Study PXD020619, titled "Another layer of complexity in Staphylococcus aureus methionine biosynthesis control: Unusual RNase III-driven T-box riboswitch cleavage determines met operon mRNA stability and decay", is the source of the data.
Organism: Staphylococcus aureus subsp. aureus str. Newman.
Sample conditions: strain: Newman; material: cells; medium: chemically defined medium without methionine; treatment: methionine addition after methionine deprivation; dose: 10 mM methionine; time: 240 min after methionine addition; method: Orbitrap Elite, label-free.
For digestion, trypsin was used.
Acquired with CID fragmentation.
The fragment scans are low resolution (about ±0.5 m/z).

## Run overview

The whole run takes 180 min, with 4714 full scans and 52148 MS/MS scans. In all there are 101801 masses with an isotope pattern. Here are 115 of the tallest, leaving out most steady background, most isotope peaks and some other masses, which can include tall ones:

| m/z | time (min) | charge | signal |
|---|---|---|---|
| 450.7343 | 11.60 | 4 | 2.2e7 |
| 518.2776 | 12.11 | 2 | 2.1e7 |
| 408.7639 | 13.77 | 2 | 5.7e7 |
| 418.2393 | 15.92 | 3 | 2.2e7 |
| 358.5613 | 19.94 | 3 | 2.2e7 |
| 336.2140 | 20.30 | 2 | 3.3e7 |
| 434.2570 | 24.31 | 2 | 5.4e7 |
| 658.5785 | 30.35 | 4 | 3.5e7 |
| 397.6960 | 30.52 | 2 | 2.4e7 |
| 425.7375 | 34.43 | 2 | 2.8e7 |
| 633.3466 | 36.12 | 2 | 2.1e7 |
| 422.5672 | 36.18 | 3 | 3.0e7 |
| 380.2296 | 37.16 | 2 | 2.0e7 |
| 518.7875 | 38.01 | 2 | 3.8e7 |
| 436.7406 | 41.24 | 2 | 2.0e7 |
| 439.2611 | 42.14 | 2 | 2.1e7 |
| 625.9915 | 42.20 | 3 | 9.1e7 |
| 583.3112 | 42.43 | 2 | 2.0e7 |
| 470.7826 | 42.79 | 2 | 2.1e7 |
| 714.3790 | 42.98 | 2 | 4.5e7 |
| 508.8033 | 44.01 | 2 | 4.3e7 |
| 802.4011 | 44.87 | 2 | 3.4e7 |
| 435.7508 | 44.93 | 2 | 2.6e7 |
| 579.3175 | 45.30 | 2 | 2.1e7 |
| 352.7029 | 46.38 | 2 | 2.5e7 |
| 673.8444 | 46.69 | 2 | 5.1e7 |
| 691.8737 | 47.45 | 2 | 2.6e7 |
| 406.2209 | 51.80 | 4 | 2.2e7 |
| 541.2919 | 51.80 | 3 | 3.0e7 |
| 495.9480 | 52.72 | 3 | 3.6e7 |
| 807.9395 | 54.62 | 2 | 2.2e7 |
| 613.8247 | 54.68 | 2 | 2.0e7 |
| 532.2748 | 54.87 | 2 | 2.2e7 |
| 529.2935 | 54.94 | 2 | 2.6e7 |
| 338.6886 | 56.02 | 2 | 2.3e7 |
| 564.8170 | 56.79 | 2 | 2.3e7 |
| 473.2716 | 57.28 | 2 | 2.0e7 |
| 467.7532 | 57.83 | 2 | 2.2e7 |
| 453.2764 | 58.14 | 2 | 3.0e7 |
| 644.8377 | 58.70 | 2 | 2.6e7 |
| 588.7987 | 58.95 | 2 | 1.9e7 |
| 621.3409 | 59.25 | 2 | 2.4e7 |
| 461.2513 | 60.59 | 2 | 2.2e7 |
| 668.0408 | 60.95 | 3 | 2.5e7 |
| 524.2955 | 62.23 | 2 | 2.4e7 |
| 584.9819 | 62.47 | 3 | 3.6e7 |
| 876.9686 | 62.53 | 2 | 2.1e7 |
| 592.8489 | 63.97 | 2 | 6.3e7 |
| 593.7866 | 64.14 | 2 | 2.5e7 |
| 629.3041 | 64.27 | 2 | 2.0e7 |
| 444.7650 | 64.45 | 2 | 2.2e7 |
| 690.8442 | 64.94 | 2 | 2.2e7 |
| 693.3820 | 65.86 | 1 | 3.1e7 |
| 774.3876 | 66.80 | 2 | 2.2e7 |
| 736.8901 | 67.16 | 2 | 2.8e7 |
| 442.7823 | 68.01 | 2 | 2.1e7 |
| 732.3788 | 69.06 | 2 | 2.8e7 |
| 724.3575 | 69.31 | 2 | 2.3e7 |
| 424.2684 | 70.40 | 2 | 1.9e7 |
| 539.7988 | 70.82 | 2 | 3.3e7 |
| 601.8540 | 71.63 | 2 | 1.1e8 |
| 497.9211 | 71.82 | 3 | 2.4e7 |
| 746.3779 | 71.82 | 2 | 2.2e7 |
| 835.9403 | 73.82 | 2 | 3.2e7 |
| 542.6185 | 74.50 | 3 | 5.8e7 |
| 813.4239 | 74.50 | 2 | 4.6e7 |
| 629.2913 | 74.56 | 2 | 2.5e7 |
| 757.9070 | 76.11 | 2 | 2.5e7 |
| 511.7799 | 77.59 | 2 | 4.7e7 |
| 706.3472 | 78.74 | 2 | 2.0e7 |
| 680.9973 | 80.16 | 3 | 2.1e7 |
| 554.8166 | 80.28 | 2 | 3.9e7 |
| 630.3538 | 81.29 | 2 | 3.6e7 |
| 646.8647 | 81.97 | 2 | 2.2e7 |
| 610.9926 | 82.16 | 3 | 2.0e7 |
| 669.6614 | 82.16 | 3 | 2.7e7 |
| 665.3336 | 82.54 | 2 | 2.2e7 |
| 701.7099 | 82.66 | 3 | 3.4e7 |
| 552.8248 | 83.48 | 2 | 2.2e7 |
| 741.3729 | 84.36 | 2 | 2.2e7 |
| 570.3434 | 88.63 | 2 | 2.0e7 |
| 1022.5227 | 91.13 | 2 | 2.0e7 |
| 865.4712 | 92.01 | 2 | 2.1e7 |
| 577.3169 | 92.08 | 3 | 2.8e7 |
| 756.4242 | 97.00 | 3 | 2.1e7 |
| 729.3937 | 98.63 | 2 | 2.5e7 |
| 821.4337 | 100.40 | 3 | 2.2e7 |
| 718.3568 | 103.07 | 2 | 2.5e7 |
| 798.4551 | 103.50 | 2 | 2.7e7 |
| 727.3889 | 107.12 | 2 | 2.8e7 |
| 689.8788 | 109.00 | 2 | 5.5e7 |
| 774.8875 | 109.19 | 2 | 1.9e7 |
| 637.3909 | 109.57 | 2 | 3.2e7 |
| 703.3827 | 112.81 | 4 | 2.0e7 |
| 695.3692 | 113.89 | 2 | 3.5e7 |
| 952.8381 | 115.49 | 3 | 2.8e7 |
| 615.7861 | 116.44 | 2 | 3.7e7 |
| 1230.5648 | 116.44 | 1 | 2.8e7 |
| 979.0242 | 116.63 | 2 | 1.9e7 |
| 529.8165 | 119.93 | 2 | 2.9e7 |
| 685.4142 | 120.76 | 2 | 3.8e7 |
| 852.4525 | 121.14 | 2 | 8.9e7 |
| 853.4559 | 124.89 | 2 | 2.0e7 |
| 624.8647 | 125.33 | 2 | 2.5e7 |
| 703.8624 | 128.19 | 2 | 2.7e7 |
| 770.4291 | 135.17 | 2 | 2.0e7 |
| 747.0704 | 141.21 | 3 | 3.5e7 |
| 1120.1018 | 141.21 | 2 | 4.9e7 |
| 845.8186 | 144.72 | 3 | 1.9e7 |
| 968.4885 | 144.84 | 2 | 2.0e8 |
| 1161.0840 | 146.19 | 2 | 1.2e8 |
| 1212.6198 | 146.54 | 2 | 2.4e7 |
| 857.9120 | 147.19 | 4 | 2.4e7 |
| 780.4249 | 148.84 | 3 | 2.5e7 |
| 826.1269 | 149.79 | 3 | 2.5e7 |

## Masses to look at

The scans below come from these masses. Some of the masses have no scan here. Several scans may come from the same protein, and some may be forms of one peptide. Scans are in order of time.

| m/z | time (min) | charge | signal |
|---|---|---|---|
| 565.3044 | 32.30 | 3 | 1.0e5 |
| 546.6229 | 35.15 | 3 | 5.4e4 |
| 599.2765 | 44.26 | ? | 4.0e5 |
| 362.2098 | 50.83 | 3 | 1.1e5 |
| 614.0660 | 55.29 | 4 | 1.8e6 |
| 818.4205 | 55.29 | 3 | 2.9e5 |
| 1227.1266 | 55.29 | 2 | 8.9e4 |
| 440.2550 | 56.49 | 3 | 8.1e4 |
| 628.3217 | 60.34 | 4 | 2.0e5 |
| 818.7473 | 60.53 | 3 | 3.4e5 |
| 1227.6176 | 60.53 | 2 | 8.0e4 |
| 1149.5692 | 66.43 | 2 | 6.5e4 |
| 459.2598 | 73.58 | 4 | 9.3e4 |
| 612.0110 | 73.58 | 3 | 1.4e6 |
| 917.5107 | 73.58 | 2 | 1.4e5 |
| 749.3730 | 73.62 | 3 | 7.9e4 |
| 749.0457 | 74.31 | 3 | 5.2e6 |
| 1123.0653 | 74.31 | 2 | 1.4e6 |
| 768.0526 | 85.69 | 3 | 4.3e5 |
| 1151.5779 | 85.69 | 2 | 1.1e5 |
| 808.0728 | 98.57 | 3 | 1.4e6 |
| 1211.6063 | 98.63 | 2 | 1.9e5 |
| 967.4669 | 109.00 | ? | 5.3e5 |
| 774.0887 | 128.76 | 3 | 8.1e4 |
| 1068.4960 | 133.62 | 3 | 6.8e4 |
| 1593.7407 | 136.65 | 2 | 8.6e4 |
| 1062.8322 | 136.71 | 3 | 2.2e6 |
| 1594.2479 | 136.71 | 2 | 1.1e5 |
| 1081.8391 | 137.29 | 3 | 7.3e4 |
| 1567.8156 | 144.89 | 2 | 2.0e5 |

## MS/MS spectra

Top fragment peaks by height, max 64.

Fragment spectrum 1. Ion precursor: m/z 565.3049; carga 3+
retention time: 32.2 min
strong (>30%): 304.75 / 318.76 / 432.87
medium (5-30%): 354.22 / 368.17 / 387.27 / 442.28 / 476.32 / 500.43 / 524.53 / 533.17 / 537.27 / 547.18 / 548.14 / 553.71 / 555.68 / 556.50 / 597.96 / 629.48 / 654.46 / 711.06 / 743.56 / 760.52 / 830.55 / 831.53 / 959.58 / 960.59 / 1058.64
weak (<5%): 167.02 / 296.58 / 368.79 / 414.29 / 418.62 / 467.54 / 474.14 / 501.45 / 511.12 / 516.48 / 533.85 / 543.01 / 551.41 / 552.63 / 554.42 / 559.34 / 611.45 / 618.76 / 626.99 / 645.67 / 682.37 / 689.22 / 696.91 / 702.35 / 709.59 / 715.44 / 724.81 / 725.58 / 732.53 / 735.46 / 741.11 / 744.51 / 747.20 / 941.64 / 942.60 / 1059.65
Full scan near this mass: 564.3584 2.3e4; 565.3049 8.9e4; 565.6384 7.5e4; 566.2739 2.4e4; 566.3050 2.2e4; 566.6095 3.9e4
Interpretation: GRVEH[+57.0215]VESNEILVR, probable
From: DNA-directed RNA polymerase subunit beta (rpoB, A6QEJ4)
Marked peaks: b5++ (318.76); b6++ (368.17); y3 (387.27); a4 (414.29); b7++ (432.87); b4 (442.28); b8++ (476.32); y4 (500.43); y4 iso1 (501.45); b10++ (597.96); y5-H2O (611.45); y10++ (626.99); y5 (629.48); b11++ (654.46); b12++ (711.06); b6 (735.46); y12++ (741.11); y6 (743.56); y6 iso1 (744.51); b13++ (760.52); y7 (830.55); y7 iso1 (831.53); y8-NH3 (942.60); y8 (959.58); y8 iso1 (960.59); y9 (1058.64); y9 iso1 (1059.65)

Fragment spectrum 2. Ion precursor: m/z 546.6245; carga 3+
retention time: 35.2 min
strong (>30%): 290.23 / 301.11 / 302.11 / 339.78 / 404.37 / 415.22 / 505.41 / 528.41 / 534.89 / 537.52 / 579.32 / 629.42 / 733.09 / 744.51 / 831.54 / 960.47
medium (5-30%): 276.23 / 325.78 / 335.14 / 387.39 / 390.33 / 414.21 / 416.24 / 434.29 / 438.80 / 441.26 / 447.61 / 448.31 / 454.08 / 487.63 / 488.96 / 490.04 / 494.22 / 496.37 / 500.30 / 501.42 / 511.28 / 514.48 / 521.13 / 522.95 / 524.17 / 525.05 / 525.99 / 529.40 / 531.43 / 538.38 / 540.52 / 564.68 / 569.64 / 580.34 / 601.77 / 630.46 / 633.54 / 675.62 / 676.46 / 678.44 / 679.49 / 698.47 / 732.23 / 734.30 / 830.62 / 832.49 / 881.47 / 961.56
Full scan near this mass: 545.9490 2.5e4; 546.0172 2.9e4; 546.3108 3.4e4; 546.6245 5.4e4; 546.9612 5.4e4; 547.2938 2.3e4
Relative to scan 1, this peptide measures about 56.04 Da lighter. Recurring here: scan 1's y3, y4 and y5. Shifted by that mass, divided by the ion's charge: that scan's b6++ to 339.78, b7++ to 404.37.
Interpretation: GRVEHVESN[+0.9840]EILVR, secure
From: DNA-directed RNA polymerase subunit beta (rpoB, A6QEJ4)
Marked peaks: b5++ (290.23); b6++ (339.78); y3 (387.39); b7++ (404.37); y4 (500.30); y4 iso1 (501.42); b9++ (505.41); b5 (579.32); b5 iso1 (580.34); y5 (629.42); y5 iso1 (630.46); b6 (678.44); b6 iso1 (679.49); y6 (744.51); y7 (831.54); y7 iso1 (832.49); y8 (960.47); y8 iso1 (961.56)

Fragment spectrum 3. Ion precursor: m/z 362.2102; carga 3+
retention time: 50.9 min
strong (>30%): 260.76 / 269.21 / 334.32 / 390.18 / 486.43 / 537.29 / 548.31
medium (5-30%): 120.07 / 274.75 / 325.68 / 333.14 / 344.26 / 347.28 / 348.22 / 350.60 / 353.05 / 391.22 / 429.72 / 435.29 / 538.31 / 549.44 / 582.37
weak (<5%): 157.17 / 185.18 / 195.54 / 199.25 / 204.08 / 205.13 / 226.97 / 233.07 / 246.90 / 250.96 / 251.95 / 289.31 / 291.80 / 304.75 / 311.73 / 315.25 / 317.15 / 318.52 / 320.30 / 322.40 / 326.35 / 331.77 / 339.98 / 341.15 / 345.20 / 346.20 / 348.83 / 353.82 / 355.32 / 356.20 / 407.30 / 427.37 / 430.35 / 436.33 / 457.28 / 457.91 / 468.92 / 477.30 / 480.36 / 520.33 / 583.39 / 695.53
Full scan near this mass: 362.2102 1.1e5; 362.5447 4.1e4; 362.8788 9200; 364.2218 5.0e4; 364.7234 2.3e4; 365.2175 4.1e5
Interpretation: LLHAIFGEK[+57.0215], uncertain; else LLHAIFGE[+57.0215]K, outside chance
From: DNA-directed RNA polymerase subunit beta (rpoB, A6QEJ4), if the peptide is right
Marked peaks under the best match: imm. F (120.07); a2 (199.25); y1 (204.08); y4++ (269.21); b5++ (274.75); y5++ (325.68); y2 (333.14); y3 (390.18); y3 iso1 (391.22); y7++ (429.72); b4 (435.29); b4 iso1 (436.33); y8++ (486.43); y4 (537.29); y4 iso1 (538.31); b5 (548.31); b5 iso1 (549.44); b6 (695.53)

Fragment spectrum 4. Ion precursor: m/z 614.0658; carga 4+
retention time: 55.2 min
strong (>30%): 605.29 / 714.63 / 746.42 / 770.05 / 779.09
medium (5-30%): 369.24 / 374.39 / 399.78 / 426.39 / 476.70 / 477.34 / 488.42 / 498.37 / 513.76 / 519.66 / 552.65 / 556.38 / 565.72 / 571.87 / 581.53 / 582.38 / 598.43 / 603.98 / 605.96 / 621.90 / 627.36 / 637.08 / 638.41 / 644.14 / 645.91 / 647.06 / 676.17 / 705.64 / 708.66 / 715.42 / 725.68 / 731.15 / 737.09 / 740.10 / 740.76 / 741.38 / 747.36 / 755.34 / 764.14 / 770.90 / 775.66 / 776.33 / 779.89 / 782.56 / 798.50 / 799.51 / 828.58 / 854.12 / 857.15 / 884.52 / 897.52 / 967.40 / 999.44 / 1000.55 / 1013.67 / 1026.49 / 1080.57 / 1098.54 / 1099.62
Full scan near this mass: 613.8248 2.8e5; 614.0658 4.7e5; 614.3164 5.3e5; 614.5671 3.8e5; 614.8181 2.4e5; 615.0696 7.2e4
Interpretation: RLVEENGVEHEGELDRYPLAK, secure
From: DNA-directed RNA polymerase subunit beta (rpoB, A6QEJ4)
Marked peaks: b3 (369.24); y6++ (374.39); b7++ (399.78); y12+++ (476.70); y8++ (488.42); b4 (498.37); b9++ or y13-H2O+++ (513.76); y15+++ (571.87); y10++ (581.53); b16+++ (621.90); b5 (627.36); y11++ (645.91); b11++ (647.06); b17+++ (676.17); y12++ (714.63); b13++ (740.10); b6 (741.38); b19+++ (746.42); b20+++ or y13-H2O++ (770.05); y13++ (779.09); b7 (798.50); b7 iso1 (799.51); y14++ (828.58); b15++ (854.12); y15++ (857.15); b8 (897.52); b17++ (1013.67); b9 (1026.49)

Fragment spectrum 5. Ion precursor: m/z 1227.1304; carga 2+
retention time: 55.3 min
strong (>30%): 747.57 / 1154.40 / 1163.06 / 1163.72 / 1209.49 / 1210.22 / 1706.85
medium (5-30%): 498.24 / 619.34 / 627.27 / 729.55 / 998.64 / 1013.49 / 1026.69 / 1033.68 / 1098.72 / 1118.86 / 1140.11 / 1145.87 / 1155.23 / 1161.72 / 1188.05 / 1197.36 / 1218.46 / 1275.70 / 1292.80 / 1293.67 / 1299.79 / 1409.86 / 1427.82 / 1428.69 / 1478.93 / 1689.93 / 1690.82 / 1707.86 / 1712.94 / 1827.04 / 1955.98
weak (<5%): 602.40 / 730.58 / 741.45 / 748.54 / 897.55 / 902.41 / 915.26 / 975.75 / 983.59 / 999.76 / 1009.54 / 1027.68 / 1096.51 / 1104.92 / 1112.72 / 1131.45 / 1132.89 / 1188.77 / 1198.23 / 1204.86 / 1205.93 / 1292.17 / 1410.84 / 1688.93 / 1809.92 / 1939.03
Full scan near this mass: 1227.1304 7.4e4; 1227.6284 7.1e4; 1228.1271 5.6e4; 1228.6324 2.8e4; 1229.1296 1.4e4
Same neutral mass as scan 4, in a different charge state and at about the same time. The peaks in common include scan 4's b5, b6, b8 and b9.
Interpretation: RLVEENGVEHEGELDRYPLAK, secure
From: DNA-directed RNA polymerase subunit beta (rpoB, A6QEJ4)
Marked peaks: b5 (627.27); y6-H2O (729.55); b6 (741.45); y6 (747.57); y6 iso1 (748.54); b8 (897.55); y8 (975.75); a9 (998.64); b9-NH3 (1009.54); b9 (1026.69); b9 iso1 (1027.68); b20++ (1154.40); y10 (1161.72); b10 (1163.72); prec-H2O++ (1218.46); b11-NH3 (1275.70); b11 (1292.80); b11 iso1 (1293.67); y12-H2O (1409.86); y12 (1427.82); y12 iso1 (1428.69); b13 (1478.93); b15-H2O (1688.93); b15-NH3 (1689.93); b15-NH3 iso1 (1690.82); b15 (1706.85); b15 iso1 (1707.86); y15 (1712.94); y16-NH3 (1809.92); y16 (1827.04); y17-NH3 (1939.03); y17 (1955.98)

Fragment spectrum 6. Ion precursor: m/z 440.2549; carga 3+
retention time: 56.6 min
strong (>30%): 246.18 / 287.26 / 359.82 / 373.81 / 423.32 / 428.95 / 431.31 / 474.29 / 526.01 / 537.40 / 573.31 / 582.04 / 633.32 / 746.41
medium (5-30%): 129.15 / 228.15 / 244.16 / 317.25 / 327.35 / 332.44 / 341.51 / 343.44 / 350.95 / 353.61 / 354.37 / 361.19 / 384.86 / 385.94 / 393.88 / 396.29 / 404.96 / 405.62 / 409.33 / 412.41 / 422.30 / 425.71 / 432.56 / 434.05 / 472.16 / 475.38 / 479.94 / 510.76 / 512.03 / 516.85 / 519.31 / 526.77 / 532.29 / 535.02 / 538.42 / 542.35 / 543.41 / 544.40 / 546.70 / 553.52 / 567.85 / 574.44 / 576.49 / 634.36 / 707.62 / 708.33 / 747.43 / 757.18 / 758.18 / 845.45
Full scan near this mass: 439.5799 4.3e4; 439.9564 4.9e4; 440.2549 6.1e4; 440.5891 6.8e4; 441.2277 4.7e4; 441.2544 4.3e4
Interpretation: [+57.0215]-VPHGAGGIVLDVK, favoured; else VPH[+57.0215]GAGGIVLDVK, outside chance
From: DNA-directed RNA polymerase subunit beta (rpoB, A6QEJ4), if the peptide is right
Marked peaks under the best match: y2-H2O (228.15); y2 (246.18); y5++ (287.26); b7++ (317.25); y3 (361.19); b8++ (373.81); b9++ (423.32); y4 (474.29); y4 iso1 (475.38); b10++ (479.94); b5 (519.31); b11++ (537.40); y5 (573.31); y5 iso1 (574.44); y12++ (582.04); b7 (633.32); b7 iso1 (634.36); b8 (746.41); b8 iso1 (747.43); b9 (845.45)

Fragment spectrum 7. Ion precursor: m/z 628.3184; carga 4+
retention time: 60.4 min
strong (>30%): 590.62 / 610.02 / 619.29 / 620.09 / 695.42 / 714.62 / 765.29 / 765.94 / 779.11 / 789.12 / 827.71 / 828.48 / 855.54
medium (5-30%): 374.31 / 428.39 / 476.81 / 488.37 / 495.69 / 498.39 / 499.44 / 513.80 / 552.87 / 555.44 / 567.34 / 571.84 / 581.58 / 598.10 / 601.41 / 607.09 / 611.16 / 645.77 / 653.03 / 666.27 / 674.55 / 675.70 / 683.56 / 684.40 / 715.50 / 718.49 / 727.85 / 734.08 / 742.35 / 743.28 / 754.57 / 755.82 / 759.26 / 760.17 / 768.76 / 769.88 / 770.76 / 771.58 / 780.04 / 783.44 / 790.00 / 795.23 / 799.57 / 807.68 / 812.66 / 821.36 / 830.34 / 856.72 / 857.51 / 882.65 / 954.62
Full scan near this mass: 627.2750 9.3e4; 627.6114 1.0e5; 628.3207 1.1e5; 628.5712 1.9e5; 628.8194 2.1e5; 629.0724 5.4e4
Compared with scan 4, the neutral mass is about 57.01 Da heavier. Shared peaks include that scan's y10++, y11++, y12++ and y13++. Shifted by that mass, divided by the ion's charge: scan 4's b4 to 555.44, b7 to 855.54, b8 to 954.62, b15++ to 882.65, b19+++ to 765.29.
Interpretation: [+57.0215]-RLVEENGVEHEGELDRYPLAK, uncertain; else RLVEE[+57.0215]NGVEHEGELDRYPLAK, outside chance; else RLVE[+57.0215]ENGVEHEGELDRYPLAK, outside chance
From: DNA-directed RNA polymerase subunit beta (rpoB, A6QEJ4), if the peptide is right
Marked peaks under the best match: y4 or b7++ (428.39); y14+++ or y9++ (552.87); b4 (555.44); y10++ (581.58); y16+++ (610.02); y11++ (645.77); y12++ (714.62); b19+++ (765.29); y13++ (779.11); b20+++ (789.12); b7 (855.54); b15++ (882.65); b8 (954.62)

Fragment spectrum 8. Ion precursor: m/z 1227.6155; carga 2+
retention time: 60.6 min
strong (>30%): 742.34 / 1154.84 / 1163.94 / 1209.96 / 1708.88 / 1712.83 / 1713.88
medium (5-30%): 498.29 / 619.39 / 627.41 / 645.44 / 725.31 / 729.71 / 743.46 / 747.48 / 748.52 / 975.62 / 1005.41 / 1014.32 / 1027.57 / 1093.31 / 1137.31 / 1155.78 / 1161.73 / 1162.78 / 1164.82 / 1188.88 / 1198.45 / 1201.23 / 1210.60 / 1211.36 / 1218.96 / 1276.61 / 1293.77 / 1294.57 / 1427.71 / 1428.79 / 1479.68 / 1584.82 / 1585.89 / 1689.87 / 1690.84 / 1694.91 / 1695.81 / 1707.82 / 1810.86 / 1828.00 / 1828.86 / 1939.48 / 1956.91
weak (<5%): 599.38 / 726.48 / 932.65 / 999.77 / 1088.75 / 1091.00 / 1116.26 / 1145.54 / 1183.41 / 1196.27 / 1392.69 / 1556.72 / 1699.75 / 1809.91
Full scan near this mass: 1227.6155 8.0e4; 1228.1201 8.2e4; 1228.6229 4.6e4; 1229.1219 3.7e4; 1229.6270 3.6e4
Compared with scan 5, the neutral mass is about 0.97 Da heavier. Shared peaks include that scan's b5, b20++, y6, y8, y10, y12 and y15.
Interpretation: RLVEEN[+0.9840]GVEHEGELDRYPLAK, secure
From: DNA-directed RNA polymerase subunit beta (rpoB, A6QEJ4)
Marked peaks: b4 (498.29); a5 (599.38); b5 (627.41); b6-NH3 (725.31); b6-NH3 iso1 (726.48); b6 (742.34); b6 iso1 (743.46); y6 (747.48); y6 iso1 (748.52); b16++ (932.65); y8 (975.62); b17++ (1014.32); b9 (1027.57); y19++ (1093.31); b20++ (1154.84); y10 (1161.73); y10 iso1 (1162.78); prec-H2O++ (1218.96); b11-NH3 (1276.61); b11 (1293.77); b11 iso1 (1294.57); y12 (1427.71); y12 iso1 (1428.79); b13 (1479.68); y13 (1556.72); b15-H2O (1689.87); y15-H2O (1694.91); y15-NH3 (1695.81); b15 (1707.82); b15 iso1 (1708.88); y15 (1712.83); y15 iso1 (1713.88); y16-H2O (1809.91); y16-NH3 (1810.86); y16 (1828.00); y17 (1956.91)

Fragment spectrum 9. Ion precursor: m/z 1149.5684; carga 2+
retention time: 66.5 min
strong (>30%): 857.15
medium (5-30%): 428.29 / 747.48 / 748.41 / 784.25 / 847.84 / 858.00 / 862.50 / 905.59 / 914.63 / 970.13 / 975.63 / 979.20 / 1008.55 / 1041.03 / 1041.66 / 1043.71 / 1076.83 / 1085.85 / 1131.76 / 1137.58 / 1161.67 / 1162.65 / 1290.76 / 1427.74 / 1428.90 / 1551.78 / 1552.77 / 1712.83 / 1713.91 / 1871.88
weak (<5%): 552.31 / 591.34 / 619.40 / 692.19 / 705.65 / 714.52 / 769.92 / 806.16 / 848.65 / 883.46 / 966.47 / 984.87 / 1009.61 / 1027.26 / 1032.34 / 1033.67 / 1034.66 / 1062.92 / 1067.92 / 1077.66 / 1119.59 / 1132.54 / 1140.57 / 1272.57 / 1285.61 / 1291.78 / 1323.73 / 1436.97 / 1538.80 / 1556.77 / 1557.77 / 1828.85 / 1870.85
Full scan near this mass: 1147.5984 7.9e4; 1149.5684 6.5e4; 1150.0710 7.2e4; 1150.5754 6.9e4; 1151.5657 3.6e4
Relative to scan 8, this peptide measures about 156.09 Da lighter. Shared peaks include scan 8's y6, y8, y10, y12, y13 and y15. Shifted by that mass, divided by the ion's charge: that scan's b11 to 1137.58 (b10 here), b13 to 1323.73 (b12 here), b15 to 1551.78 (b14 here), b20++ to 1076.83 (b19++ here).
Interpretation: LVEEN[+0.9840]GVEHEGELDRYPLAK, secure
From: DNA-directed RNA polymerase subunit beta (rpoB, A6QEJ4)
Marked peaks: y4 (428.29); y5 (591.34); y6 (747.48); y6 iso1 (748.41); y15++ (857.15); y7 (862.50); y16++ (914.63); y17-H2O++ (970.13); y8 (975.63); b9 (1008.55); b9 iso1 (1009.61); y18++ (1043.71); b19++ (1076.83); b10-H2O (1119.59); b10 (1137.58); prec-H2O++ (1140.57); y10 (1161.67); y10 iso1 (1162.65); y11 (1290.76); y11 iso1 (1291.78); b12 (1323.73); y12 (1427.74); y12 iso1 (1428.90); y13-H2O (1538.80); b14 (1551.78); b14 iso1 (1552.77); y13 (1556.77); y15 (1712.83); y15 iso1 (1713.91); b16 (1870.85)

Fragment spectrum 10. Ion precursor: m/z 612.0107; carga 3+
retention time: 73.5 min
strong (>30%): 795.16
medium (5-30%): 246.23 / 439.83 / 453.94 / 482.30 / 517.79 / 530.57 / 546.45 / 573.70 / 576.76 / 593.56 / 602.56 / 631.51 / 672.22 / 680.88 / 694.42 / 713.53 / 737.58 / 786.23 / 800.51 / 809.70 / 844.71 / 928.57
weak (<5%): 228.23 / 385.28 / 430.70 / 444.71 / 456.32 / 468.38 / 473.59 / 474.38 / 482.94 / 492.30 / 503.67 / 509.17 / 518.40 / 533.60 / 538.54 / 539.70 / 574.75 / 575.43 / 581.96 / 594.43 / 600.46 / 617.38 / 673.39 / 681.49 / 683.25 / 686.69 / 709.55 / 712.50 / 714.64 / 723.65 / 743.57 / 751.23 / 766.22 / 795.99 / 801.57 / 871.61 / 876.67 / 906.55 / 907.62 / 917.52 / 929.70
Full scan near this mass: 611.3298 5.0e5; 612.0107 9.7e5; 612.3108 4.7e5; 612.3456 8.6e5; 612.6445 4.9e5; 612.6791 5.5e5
Interpretation: DTSLRVPHGAGGIVLDVK, secure
From: DNA-directed RNA polymerase subunit beta (rpoB, A6QEJ4)
Marked peaks: y2 (246.23); b8++ (453.94); y4 (474.38); b9++ (482.30); b10++ (517.79); b11++ (546.45); y12++ (581.96); y13++ or b13++ (631.51); b6 or b14-H2O++ (672.22); b14++ (680.88); b15++ (737.58); y7 (743.57); y15++ (766.22); b16++ (795.16); y8 (800.51); y8 iso1 (801.57); y16++ (809.70); b17++ (844.71); y9 (871.61); b8 (906.55); b8 iso1 (907.62); y10 (928.57); y10 iso1 (929.70)

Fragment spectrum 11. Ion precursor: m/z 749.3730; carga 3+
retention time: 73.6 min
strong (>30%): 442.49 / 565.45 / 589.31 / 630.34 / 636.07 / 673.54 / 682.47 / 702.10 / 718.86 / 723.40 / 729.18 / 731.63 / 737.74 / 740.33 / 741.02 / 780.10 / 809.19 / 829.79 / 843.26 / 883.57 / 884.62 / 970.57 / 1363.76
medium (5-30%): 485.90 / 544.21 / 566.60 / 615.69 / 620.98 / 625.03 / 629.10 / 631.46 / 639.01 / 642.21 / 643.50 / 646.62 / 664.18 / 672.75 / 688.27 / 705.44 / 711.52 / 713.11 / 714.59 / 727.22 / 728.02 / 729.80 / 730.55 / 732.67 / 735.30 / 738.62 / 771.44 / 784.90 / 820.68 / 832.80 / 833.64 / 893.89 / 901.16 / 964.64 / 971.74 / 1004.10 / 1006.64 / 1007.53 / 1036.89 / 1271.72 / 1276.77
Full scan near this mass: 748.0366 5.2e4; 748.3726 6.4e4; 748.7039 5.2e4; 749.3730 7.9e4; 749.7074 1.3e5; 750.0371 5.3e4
Interpretation: VFNREEGDDTLSPGVN[+0.9840]QLVR, uncertain; else VFNREEGDDTLSPGVNQ[+0.9840]LVR, outside chance
From: DNA-directed RNA polymerase subunit beta (rpoB, A6QEJ4), if the peptide is right
Marked peaks under the best match: y8++ (442.49); y9++ (485.90); y5 (630.34); b11++ (639.01); b12++ (682.47); y6-H2O (711.52); b15++ (809.19); y8 (883.57); y8 iso1 (884.62); y9 (970.57); y9 iso1 (971.74); b12 (1363.76)

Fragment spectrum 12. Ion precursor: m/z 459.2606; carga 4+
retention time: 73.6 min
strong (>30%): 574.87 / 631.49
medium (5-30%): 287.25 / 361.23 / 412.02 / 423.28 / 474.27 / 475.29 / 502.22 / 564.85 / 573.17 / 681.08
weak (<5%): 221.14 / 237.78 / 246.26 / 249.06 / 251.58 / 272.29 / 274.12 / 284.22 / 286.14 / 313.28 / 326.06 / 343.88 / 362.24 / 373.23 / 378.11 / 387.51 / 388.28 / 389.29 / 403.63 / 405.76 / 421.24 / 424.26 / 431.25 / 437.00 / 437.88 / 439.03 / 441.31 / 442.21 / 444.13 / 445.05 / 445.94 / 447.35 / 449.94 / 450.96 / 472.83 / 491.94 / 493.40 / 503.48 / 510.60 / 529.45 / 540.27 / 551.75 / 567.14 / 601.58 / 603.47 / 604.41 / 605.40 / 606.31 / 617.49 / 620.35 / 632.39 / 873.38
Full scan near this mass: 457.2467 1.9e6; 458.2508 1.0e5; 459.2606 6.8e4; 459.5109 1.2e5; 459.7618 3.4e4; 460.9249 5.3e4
Same neutral mass as scan 10, at another charge and at about the same time. The peaks in common include scan 10's b14++, y2 and y4.
Interpretation: DTSLRVPHGAGGIVLDVK, secure
From: DNA-directed RNA polymerase subunit beta (rpoB, A6QEJ4)
Marked peaks: y2 (246.26); b5++ or y5++ (287.25); y3 (361.23); y3 iso1 (362.24); y4 (474.27); y4 iso1 (475.29); b5 or y5 (573.17); b12++ (574.87); y13++ or b13++ (631.49); b14++ (681.08)

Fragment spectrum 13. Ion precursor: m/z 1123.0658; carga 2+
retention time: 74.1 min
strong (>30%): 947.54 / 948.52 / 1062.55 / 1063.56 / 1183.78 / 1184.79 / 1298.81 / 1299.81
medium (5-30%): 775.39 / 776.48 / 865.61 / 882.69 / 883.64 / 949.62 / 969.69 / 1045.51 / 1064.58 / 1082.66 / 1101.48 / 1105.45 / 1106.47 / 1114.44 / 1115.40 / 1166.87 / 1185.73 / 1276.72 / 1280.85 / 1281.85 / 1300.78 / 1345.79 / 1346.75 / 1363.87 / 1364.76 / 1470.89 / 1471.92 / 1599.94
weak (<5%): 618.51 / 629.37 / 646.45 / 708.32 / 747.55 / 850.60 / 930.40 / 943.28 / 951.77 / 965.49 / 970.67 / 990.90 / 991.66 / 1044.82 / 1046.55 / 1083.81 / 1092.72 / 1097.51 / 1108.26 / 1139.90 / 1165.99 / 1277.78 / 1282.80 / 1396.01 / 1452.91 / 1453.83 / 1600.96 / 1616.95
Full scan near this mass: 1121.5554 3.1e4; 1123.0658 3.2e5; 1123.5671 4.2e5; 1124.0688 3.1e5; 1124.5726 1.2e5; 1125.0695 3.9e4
Interpretation: VFNREEGDDTLSPGVNQLVR, secure
From: DNA-directed RNA polymerase subunit beta (rpoB, A6QEJ4)
Marked peaks: a5 (618.51); b5-NH3 (629.37); b5 (646.45); a6 (747.55); b6 (775.39); b6 iso1 (776.48); y8-NH3 (865.61); y8 (882.69); y8 iso1 (883.64); y17++ (943.28); b8 (947.54); b8 iso1 (948.52); y9 (969.69); y9 iso1 (970.67); b9-NH3 (1045.51); b9-NH3 iso1 (1046.55); b9 (1062.55); b9 iso1 (1063.56); y10 (1082.66); y10 iso1 (1083.81); prec-H2O++ (1114.44); y11 (1183.78); y11 iso1 (1184.79); b11 (1276.72); b11 iso1 (1277.78); y12-H2O (1280.85); y12-NH3 (1281.85); y12-NH3 iso1 (1282.80); y12 (1298.81); y12 iso1 (1299.81); b12-H2O (1345.79); b12 (1363.87); b12 iso1 (1364.76); y14-H2O (1452.91); y14-NH3 (1453.83); y14 (1470.89); y14 iso1 (1471.92); y15 (1599.94); y15 iso1 (1600.96); b15 (1616.95)

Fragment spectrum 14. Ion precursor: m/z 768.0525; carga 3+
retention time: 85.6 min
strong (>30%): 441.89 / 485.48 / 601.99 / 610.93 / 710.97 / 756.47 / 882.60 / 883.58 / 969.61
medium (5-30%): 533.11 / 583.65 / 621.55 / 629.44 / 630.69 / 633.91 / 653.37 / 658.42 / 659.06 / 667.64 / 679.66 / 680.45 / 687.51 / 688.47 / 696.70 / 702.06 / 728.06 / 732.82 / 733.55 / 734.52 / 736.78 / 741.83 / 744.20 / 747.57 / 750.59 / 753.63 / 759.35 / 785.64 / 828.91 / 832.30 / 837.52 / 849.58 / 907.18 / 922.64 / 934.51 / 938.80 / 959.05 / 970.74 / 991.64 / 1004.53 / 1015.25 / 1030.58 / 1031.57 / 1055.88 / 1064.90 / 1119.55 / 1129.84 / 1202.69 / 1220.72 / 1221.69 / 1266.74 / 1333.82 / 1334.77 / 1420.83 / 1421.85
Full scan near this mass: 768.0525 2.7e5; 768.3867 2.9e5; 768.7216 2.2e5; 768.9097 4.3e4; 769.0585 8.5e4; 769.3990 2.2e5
Interpretation: [+57.0215]-VFNREEGDDTLSPGVNQLVR, outside chance; else VFNREE[+57.0215]GDDTLSPGVNQLVR, outside chance; else VFNREEGD[+57.0215]DTLSPGVNQLVR, outside chance; else VFNRE[+57.0215]EGDDTLSPGVNQLVR, outside chance
From: DNA-directed RNA polymerase subunit beta (rpoB, A6QEJ4), if the peptide is right
Marked peaks under the best match: y8++ (441.89); y9++ (485.48); y10-H2O++ (533.11); y11-H2O++ (583.65); b10-H2O++ (601.99); b10++ (610.93); y5 (629.44); b11-H2O++ (658.42); b11++ (667.64); b12-H2O++ (702.06); b12++ (710.97); b13-H2O++ (750.59); b13++ (759.35); y7 (785.64); b15++ (837.52); y8 (882.60); y8 iso1 (883.58); y9 (969.61); y9 iso1 (970.74); b8 (1004.53); b18++ (1015.25); b19-H2O++ (1055.88); b19++ or y19-H2O++ (1064.90); b9 (1119.55); b10-H2O (1202.69); b10 (1220.72); b10 iso1 (1221.69); b11 (1333.82); b11 iso1 (1334.77); b12 (1420.83); b12 iso1 (1421.85)

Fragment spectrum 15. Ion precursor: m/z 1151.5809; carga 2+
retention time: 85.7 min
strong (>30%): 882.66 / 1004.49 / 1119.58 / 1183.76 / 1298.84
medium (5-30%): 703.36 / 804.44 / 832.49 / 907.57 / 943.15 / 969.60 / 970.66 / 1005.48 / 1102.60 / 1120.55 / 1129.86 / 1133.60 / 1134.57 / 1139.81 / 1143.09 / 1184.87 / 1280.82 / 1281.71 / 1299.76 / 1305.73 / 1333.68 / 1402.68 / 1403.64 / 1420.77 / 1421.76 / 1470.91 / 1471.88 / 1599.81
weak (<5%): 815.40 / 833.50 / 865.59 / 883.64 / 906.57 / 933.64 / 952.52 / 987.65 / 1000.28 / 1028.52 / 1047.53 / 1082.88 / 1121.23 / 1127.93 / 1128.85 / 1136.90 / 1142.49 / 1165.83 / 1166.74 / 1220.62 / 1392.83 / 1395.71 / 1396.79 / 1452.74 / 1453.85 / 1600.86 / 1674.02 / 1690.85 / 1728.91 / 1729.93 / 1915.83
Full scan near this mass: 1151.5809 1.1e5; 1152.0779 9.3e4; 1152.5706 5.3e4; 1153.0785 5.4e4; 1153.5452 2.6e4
Compared with scan 13, the neutral mass is about 57.03 Da heavier. Recurring here: that scan's y8, y9, y11, y12, y14, y15 and y17++. Moved by the same mass: that scan's b5 to 703.36, b6 to 832.49, b8 to 1004.49, b9 to 1119.58, b11 to 1333.68.
Interpretation: [+57.0215]-VFNREEGDDTLSPGVNQLVR, favoured
From: DNA-directed RNA polymerase subunit beta (rpoB, A6QEJ4), if the peptide is right
Marked peaks: b5 (703.36); a6 (804.44); b6-NH3 (815.40); b6 (832.49); b6 iso1 (833.50); y8-NH3 (865.59); y8 (882.66); y8 iso1 (883.64); y17++ (943.15); y9-NH3 (952.52); y9 (969.60); y9 iso1 (970.66); b8-NH3 (987.65); y18++ (1000.28); b8 (1004.49); b8 iso1 (1005.48); b9-NH3 (1102.60); b9 (1119.58); b9 iso1 (1120.55); y11-H2O (1165.83); y11 (1183.76); y11 iso1 (1184.87); b10 (1220.62); y12-H2O (1280.82); y12 (1298.84); y12 iso1 (1299.76); a11 (1305.73); b11 (1333.68); y13-H2O (1395.71); y13-NH3 (1396.79); b12-H2O (1402.68); b12-NH3 (1403.64); b12 (1420.77); b12 iso1 (1421.76); y14-H2O (1452.74); y14-NH3 (1453.85); y14 (1470.91); y14 iso1 (1471.88); y15 (1599.81); y15 iso1 (1600.86); y16 (1728.91); y16 iso1 (1729.93); b17 (1915.83)

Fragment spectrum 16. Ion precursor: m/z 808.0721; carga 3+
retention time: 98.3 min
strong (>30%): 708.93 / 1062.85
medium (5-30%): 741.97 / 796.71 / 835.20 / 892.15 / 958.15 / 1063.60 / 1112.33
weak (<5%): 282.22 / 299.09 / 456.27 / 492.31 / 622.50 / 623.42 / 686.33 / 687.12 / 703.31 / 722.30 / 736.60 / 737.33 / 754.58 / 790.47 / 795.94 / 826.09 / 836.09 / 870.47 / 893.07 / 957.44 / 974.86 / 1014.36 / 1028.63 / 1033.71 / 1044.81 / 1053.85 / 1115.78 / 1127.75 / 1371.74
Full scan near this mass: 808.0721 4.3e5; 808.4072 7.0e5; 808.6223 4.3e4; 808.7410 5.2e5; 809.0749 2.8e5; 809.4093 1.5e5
Interpretation: QAVPLMNPEAPFVGTGMEHVAAR, secure
From: DNA-directed RNA polymerase subunit beta (rpoB, A6QEJ4)
Marked peaks: b5-NH3 (492.31); y13++ (686.33); y20+++ (708.93); b7-H2O (736.60); y21+++ (741.97); y16++ (835.20); y17++ (892.15); y18++ (957.44); y10 (1028.63); b20-H2O++ (1044.81); y20++ (1062.85); y21++ (1112.33); y13 (1371.74)

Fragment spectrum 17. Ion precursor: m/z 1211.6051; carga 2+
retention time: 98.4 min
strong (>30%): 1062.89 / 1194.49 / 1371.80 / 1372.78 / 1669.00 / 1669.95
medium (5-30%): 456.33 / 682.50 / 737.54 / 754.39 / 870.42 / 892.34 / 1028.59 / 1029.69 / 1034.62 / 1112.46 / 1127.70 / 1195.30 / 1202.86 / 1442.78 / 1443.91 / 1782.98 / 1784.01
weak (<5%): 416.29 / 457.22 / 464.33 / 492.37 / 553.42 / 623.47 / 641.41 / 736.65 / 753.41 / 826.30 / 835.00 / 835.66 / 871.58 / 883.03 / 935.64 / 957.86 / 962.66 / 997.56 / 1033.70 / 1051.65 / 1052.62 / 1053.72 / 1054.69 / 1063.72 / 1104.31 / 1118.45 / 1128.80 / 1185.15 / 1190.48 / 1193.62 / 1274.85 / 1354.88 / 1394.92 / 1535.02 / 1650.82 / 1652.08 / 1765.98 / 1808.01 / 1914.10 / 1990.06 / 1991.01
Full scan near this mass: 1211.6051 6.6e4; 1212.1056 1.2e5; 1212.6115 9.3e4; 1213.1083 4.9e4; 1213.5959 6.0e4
Same neutral mass as scan 16, at another charge and at about the same time. Recurring here: scan 16's y10, y13, y16++, y17++, y20++ and y21++.
Interpretation: QAVPLMNPEAPFVGTGMEHVAAR, secure
From: DNA-directed RNA polymerase subunit beta (rpoB, A6QEJ4)
Marked peaks: y4 (416.29); b5-NH3 (492.37); y5 (553.42); b6-NH3 (623.47); y6 (682.50); b7-NH3 (737.54); b7 (754.39); y16++ (835.00); y8 (870.42); y8 iso1 (871.58); y17-H2O++ (883.03); y17++ (892.34); b9-H2O (962.66); y10 (1028.59); y10 iso1 (1029.69); b10-H2O (1033.70); b10-NH3 (1034.62); b10 (1051.65); b10 iso1 (1052.62); y20++ (1062.89); y21++ (1112.46); y11 (1127.70); y11 iso1 (1128.80); prec-H2O++ (1202.86); y12 (1274.85); y13-NH3 (1354.88); y13 (1371.80); y13 iso1 (1372.78); b13 (1394.92); y14 (1442.78); y14 iso1 (1443.91); b15-H2O (1535.02); y16-H2O (1650.82); y16 (1669.00); y16 iso1 (1669.95); y17-NH3 (1765.98); y17 (1782.98); y17 iso1 (1784.01); b19-NH3 (1990.06); b19-NH3 iso1 (1991.01)

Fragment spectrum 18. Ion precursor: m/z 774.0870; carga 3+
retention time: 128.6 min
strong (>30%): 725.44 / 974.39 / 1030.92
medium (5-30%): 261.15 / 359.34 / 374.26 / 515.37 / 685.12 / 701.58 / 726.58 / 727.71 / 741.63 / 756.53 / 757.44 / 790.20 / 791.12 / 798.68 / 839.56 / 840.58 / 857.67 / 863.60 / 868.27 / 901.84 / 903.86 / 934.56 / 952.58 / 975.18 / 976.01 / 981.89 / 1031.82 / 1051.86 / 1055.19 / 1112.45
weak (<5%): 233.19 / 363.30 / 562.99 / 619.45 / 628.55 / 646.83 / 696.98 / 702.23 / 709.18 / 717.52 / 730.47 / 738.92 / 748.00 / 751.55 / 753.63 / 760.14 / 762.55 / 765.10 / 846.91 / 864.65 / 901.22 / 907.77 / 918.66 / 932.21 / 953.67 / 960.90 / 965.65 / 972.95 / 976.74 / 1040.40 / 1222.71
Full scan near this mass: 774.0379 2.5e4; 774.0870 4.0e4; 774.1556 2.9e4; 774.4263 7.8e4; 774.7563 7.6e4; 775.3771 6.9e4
Interpretation: PYLPDGRPIDIMLNPLGVPSR, secure
From: DNA-directed RNA polymerase subunit beta (rpoB, A6QEJ4)
Marked peaks: a2 (233.19); b2 (261.15); y3 (359.34); y7++ (363.30); b3 (374.26); y5 (515.37); b10++ (562.99); b11++ (619.45); y6 (628.55); b12++ (685.12); y7 (725.44); y7 iso1 (726.58); b13++ (741.63); b14++ (798.68); y8 (839.56); y8 iso1 (840.58); b15++ (846.91); y16++ (868.27); b17++ (932.21); y9-H2O (934.56); y9 (952.58); y9 iso1 (953.67); y18++ (974.39); b18++ (981.89); y19++ (1030.92)

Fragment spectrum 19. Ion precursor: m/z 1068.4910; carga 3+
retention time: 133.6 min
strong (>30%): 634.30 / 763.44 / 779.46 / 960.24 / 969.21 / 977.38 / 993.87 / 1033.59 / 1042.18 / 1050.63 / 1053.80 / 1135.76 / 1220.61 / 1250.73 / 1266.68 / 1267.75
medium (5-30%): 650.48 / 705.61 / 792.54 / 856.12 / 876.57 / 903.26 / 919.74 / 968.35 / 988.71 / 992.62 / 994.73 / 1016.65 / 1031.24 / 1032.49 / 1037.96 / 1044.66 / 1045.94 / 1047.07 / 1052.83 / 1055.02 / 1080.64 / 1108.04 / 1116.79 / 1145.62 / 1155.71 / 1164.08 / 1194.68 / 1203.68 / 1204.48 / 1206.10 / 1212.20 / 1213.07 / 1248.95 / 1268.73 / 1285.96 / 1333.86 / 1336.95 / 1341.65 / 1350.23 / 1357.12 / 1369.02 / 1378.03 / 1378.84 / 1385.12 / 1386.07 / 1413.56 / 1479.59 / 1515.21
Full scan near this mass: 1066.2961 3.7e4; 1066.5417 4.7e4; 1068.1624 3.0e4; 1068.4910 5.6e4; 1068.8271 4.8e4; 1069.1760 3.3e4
Interpretation: NLGIHVASPVFDGAN[+0.9840]DDDVWSTIEEAGM[+15.9949]AR, favoured; else NLGIHVASPVFDGAN[+0.9840]DDDVW[+15.9949]STIEEAGMAR, outside chance
From: DNA-directed RNA polymerase subunit beta (rpoB, A6QEJ4)
Marked peaks under the best match: y6 (650.48); b7 (705.61); y7 (779.46); b8 (792.54); y15++ (856.12); y18++ (977.38); b10 (988.71); b20-H2O++ (1053.80); y10 (1080.64); b11 (1135.76); b12 (1250.73); y11 (1266.68); y11 iso1 (1267.75); y24++ (1285.96); b26++ (1378.03); b14 (1378.84); b29++ (1515.21)

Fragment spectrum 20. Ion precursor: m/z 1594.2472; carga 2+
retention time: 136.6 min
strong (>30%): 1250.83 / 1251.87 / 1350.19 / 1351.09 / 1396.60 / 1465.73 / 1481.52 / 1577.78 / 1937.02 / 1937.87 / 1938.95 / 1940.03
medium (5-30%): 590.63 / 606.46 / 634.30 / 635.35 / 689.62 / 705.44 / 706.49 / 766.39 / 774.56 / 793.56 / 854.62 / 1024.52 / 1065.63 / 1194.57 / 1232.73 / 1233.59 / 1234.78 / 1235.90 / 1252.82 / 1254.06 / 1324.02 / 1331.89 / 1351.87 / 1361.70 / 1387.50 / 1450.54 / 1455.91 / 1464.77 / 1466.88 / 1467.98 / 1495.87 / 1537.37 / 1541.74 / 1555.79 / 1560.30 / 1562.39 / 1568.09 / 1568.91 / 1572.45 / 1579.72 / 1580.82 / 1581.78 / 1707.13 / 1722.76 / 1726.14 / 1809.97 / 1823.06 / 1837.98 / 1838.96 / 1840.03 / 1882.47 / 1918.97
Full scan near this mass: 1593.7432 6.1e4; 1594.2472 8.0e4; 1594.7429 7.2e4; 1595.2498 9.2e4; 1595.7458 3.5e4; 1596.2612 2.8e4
Interpretation: N[+0.9840]LGIHVASPVFDGANDDDVWSTIEEAGMAR, probable
From: DNA-directed RNA polymerase subunit beta (rpoB, A6QEJ4)
Marked peaks: y6 (634.30); b6 (635.35); b7-NH3 (689.62); b8 (793.56); y11-H2O or y23-H2O++ (1232.73); b12-NH3 (1234.78); y11 (1250.83); b12 (1251.87); b12 iso1 (1252.82); b14-H2O (1361.70); y13 (1464.77); y14 (1579.72); y14 iso1 (1580.82); b18 (1838.96); b18 iso1 (1840.03); y18-H2O (1918.97); y18 (1937.02); b19 (1937.87); b19 iso1 (1938.95)

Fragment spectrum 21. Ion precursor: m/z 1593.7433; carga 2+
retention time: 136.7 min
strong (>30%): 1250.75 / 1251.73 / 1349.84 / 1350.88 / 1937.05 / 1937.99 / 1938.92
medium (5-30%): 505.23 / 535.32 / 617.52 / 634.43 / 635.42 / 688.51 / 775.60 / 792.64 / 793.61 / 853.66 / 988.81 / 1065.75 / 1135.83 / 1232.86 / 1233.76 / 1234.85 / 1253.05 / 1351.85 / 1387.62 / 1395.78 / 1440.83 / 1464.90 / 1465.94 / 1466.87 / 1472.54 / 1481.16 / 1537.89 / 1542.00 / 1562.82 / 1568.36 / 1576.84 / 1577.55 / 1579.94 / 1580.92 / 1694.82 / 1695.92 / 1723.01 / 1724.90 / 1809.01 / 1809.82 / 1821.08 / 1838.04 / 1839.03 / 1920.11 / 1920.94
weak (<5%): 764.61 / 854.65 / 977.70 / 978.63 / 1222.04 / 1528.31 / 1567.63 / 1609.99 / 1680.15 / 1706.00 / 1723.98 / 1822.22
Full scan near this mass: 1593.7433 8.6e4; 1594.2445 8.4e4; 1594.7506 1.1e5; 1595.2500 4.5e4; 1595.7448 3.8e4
Compared with scan 20, this peptide measures about 1.01 Da lighter. Shared peaks include that scan's y6, y11, y13, y14 and y18.
Interpretation: NLGIHVASPVFDGANDDDVWSTIEEAGMAR, probable
From: DNA-directed RNA polymerase subunit beta (rpoB, A6QEJ4)
Marked peaks: y6 (634.43); b7-NH3 (688.51); a8 (764.61); b8-NH3 (775.60); b8 (792.64); y9 (977.70); b10 (988.81); b11 (1135.83); b12-H2O (1232.86); b12-NH3 or y11-NH3 (1233.76); y11 (1250.75); y11 iso1 (1251.73); y12 (1349.84); y12 iso1 (1350.88); y13 (1464.90); y14-NH3 (1562.82); y14 (1579.94); y14 iso1 (1580.92); y15 (1694.82); y15 iso1 (1695.92); b17-NH3 (1706.00); b17 (1723.01); b17 iso1 (1723.98); y16 (1809.01); y16 iso1 (1809.82); b18-NH3 (1821.08); b18-NH3 iso1 (1822.22); b18 (1838.04); b18 iso1 (1839.03); b19-NH3 (1920.11); b19-NH3 iso1 (1920.94); y18 (1937.05)

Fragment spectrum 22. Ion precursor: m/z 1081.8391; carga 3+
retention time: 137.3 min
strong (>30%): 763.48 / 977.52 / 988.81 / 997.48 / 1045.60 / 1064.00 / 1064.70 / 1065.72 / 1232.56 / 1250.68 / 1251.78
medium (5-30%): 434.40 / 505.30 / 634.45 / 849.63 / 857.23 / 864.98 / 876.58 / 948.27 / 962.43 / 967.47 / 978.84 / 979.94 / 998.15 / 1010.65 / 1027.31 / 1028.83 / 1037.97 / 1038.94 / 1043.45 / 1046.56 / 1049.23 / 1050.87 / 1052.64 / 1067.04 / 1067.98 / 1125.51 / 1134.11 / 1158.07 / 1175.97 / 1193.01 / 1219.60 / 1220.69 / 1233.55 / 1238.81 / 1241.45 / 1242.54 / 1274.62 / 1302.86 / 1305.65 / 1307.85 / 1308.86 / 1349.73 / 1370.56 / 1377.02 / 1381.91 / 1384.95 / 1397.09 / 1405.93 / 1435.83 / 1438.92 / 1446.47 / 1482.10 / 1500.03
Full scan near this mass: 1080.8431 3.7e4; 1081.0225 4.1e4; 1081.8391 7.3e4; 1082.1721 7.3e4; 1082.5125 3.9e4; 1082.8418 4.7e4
Interpretation: NLGIH[+57.0215]VASPVFDGANDDDVWSTIEEAGMAR, outside chance; else [+57.0215]-NLGIHVASPVFDGANDDDVWSTIEEAGMAR, outside chance
From: DNA-directed RNA polymerase subunit beta (rpoB, A6QEJ4), if the peptide is right
Marked peaks under the best match: y4 (434.40); y5 (505.30); y6 (634.45); y7 (763.48); b8 (849.63); y8 (876.58); b18++ (948.27); y9 (977.52); b19-H2O++ (988.81); b19++ (997.48); b10 (1045.60); b10 iso1 (1046.56); y10 (1064.70); y10 iso1 (1065.72); b21++ (1134.11); b23++ or y23++ (1241.45); y11 (1250.68); y11 iso1 (1251.78); b24++ (1305.65); b12 (1307.85); b12 iso1 (1308.86); y12 (1349.73); b25++ (1370.56); b26++ (1405.93); b14 (1435.83); b28++ or y28-H2O++ (1500.03)

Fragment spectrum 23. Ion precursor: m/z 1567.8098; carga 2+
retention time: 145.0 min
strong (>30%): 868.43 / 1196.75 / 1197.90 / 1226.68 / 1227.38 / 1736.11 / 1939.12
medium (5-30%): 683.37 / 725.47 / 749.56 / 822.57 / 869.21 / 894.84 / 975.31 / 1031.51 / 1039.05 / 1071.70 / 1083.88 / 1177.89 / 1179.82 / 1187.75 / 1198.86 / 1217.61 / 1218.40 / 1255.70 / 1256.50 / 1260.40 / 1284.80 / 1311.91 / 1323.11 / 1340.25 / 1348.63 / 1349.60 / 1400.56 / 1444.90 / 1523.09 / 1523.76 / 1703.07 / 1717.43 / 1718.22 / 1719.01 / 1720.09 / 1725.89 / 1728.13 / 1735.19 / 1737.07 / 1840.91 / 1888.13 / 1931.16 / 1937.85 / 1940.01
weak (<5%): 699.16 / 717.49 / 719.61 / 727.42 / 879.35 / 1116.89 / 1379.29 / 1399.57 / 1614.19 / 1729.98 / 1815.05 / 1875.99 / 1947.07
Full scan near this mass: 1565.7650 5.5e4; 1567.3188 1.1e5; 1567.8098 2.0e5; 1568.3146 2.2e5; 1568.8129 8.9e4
Interpretation: IVPEEDMPYLPDGRPIDIMLN[+0.9840]PLGVPSR, favoured; else IVPEEDMPYLPDGRPIDIMLNPLGVPSR isolated at M+1, outside chance
From: DNA-directed RNA polymerase subunit beta (rpoB, A6QEJ4)
Marked peaks under the best match: b6 (683.37); y7 (725.47); y8-H2O (822.57); y16++ (868.43); y19++ (1031.51); y11-H2O (1179.82); b10 (1187.75); b21-H2O++ (1196.75); y22++ (1226.68); b11 (1284.80); y14 (1523.09); y16 (1736.11); y16 iso1 (1737.07); y18-NH3 (1931.16); b17 (1937.85)

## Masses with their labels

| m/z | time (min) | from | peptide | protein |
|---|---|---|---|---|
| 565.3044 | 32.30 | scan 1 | GRVEH[+57.0215]VESNEILVR | rpoB |
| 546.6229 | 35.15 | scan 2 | GRVEHVESN[+0.9840]EILVR | rpoB |
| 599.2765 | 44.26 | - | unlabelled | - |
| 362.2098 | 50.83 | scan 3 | LLHAIFGEK[+57.0215] (only a guess) | rpoB, if the peptide is right |
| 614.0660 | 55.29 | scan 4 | RLVEENGVEHEGELDRYPLAK | rpoB |
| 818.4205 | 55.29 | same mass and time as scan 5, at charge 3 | RLVEENGVEHEGELDRYPLAK | rpoB |
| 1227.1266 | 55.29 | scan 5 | RLVEENGVEHEGELDRYPLAK | rpoB |
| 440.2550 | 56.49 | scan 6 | [+57.0215]-VPHGAGGIVLDVK (uncertain) | rpoB, if the peptide is right |
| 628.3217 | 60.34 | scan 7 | [+57.0215]-RLVEENGVEHEGELDRYPLAK (uncertain) | rpoB, if the peptide is right |
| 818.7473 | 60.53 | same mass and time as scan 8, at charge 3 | RLVEEN[+0.9840]GVEHEGELDRYPLAK | rpoB |
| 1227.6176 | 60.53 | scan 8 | RLVEEN[+0.9840]GVEHEGELDRYPLAK | rpoB |
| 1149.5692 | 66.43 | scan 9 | LVEEN[+0.9840]GVEHEGELDRYPLAK | rpoB |
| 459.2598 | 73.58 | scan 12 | DTSLRVPHGAGGIVLDVK | rpoB |
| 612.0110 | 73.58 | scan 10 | DTSLRVPHGAGGIVLDVK | rpoB |
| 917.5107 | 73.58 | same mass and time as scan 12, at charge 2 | DTSLRVPHGAGGIVLDVK | rpoB |
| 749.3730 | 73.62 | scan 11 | VFNREEGDDTLSPGVN[+0.9840]QLVR (only a guess) | rpoB, if the peptide is right |
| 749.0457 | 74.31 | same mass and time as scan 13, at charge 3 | VFNREEGDDTLSPGVNQLVR | rpoB |
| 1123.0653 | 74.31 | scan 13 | VFNREEGDDTLSPGVNQLVR | rpoB |
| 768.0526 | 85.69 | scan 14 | [+57.0215]-VFNREEGDDTLSPGVNQLVR (only a guess) | rpoB, if the peptide is right |
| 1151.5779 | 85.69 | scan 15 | [+57.0215]-VFNREEGDDTLSPGVNQLVR (uncertain) | rpoB, if the peptide is right |
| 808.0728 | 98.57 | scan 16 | QAVPLMNPEAPFVGTGMEHVAAR | rpoB |
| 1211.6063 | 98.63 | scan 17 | QAVPLMNPEAPFVGTGMEHVAAR | rpoB |
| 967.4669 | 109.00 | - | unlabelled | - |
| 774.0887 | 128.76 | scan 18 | PYLPDGRPIDIMLNPLGVPSR | rpoB |
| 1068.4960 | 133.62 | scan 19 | NLGIHVASPVFDGAN[+0.9840]DDDVWSTIEEAGM[+15.9949]AR (site uncertain) | rpoB |
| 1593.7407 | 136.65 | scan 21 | NLGIHVASPVFDGANDDDVWSTIEEAGMAR | rpoB |
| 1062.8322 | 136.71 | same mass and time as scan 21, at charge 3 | NLGIHVASPVFDGANDDDVWSTIEEAGMAR | rpoB |
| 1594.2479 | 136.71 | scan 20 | N[+0.9840]LGIHVASPVFDGANDDDVWSTIEEAGMAR | rpoB |
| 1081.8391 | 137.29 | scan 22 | NLGIH[+57.0215]VASPVFDGANDDDVWSTIEEAGMAR (only a guess) | rpoB, if the peptide is right |
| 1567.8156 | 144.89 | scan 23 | IVPEEDMPYLPDGRPIDIMLN[+0.9840]PLGVPSR (uncertain) | rpoB |

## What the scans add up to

- Scans 1, 2, 4, 5, 8, 9, 10, 12, 13, 16, 17, 18, 19, 20, 21 and 23: 9 peptides of DNA-directed RNA polymerase subunit beta (rpoB, A6QEJ4). These scans cover residues 645-667, 679-713, 873-910, 938-965 and 982-1011 of its 1183 residues. Scans 3, 6, 7, 11, 14, 15 and 22 may belong here too.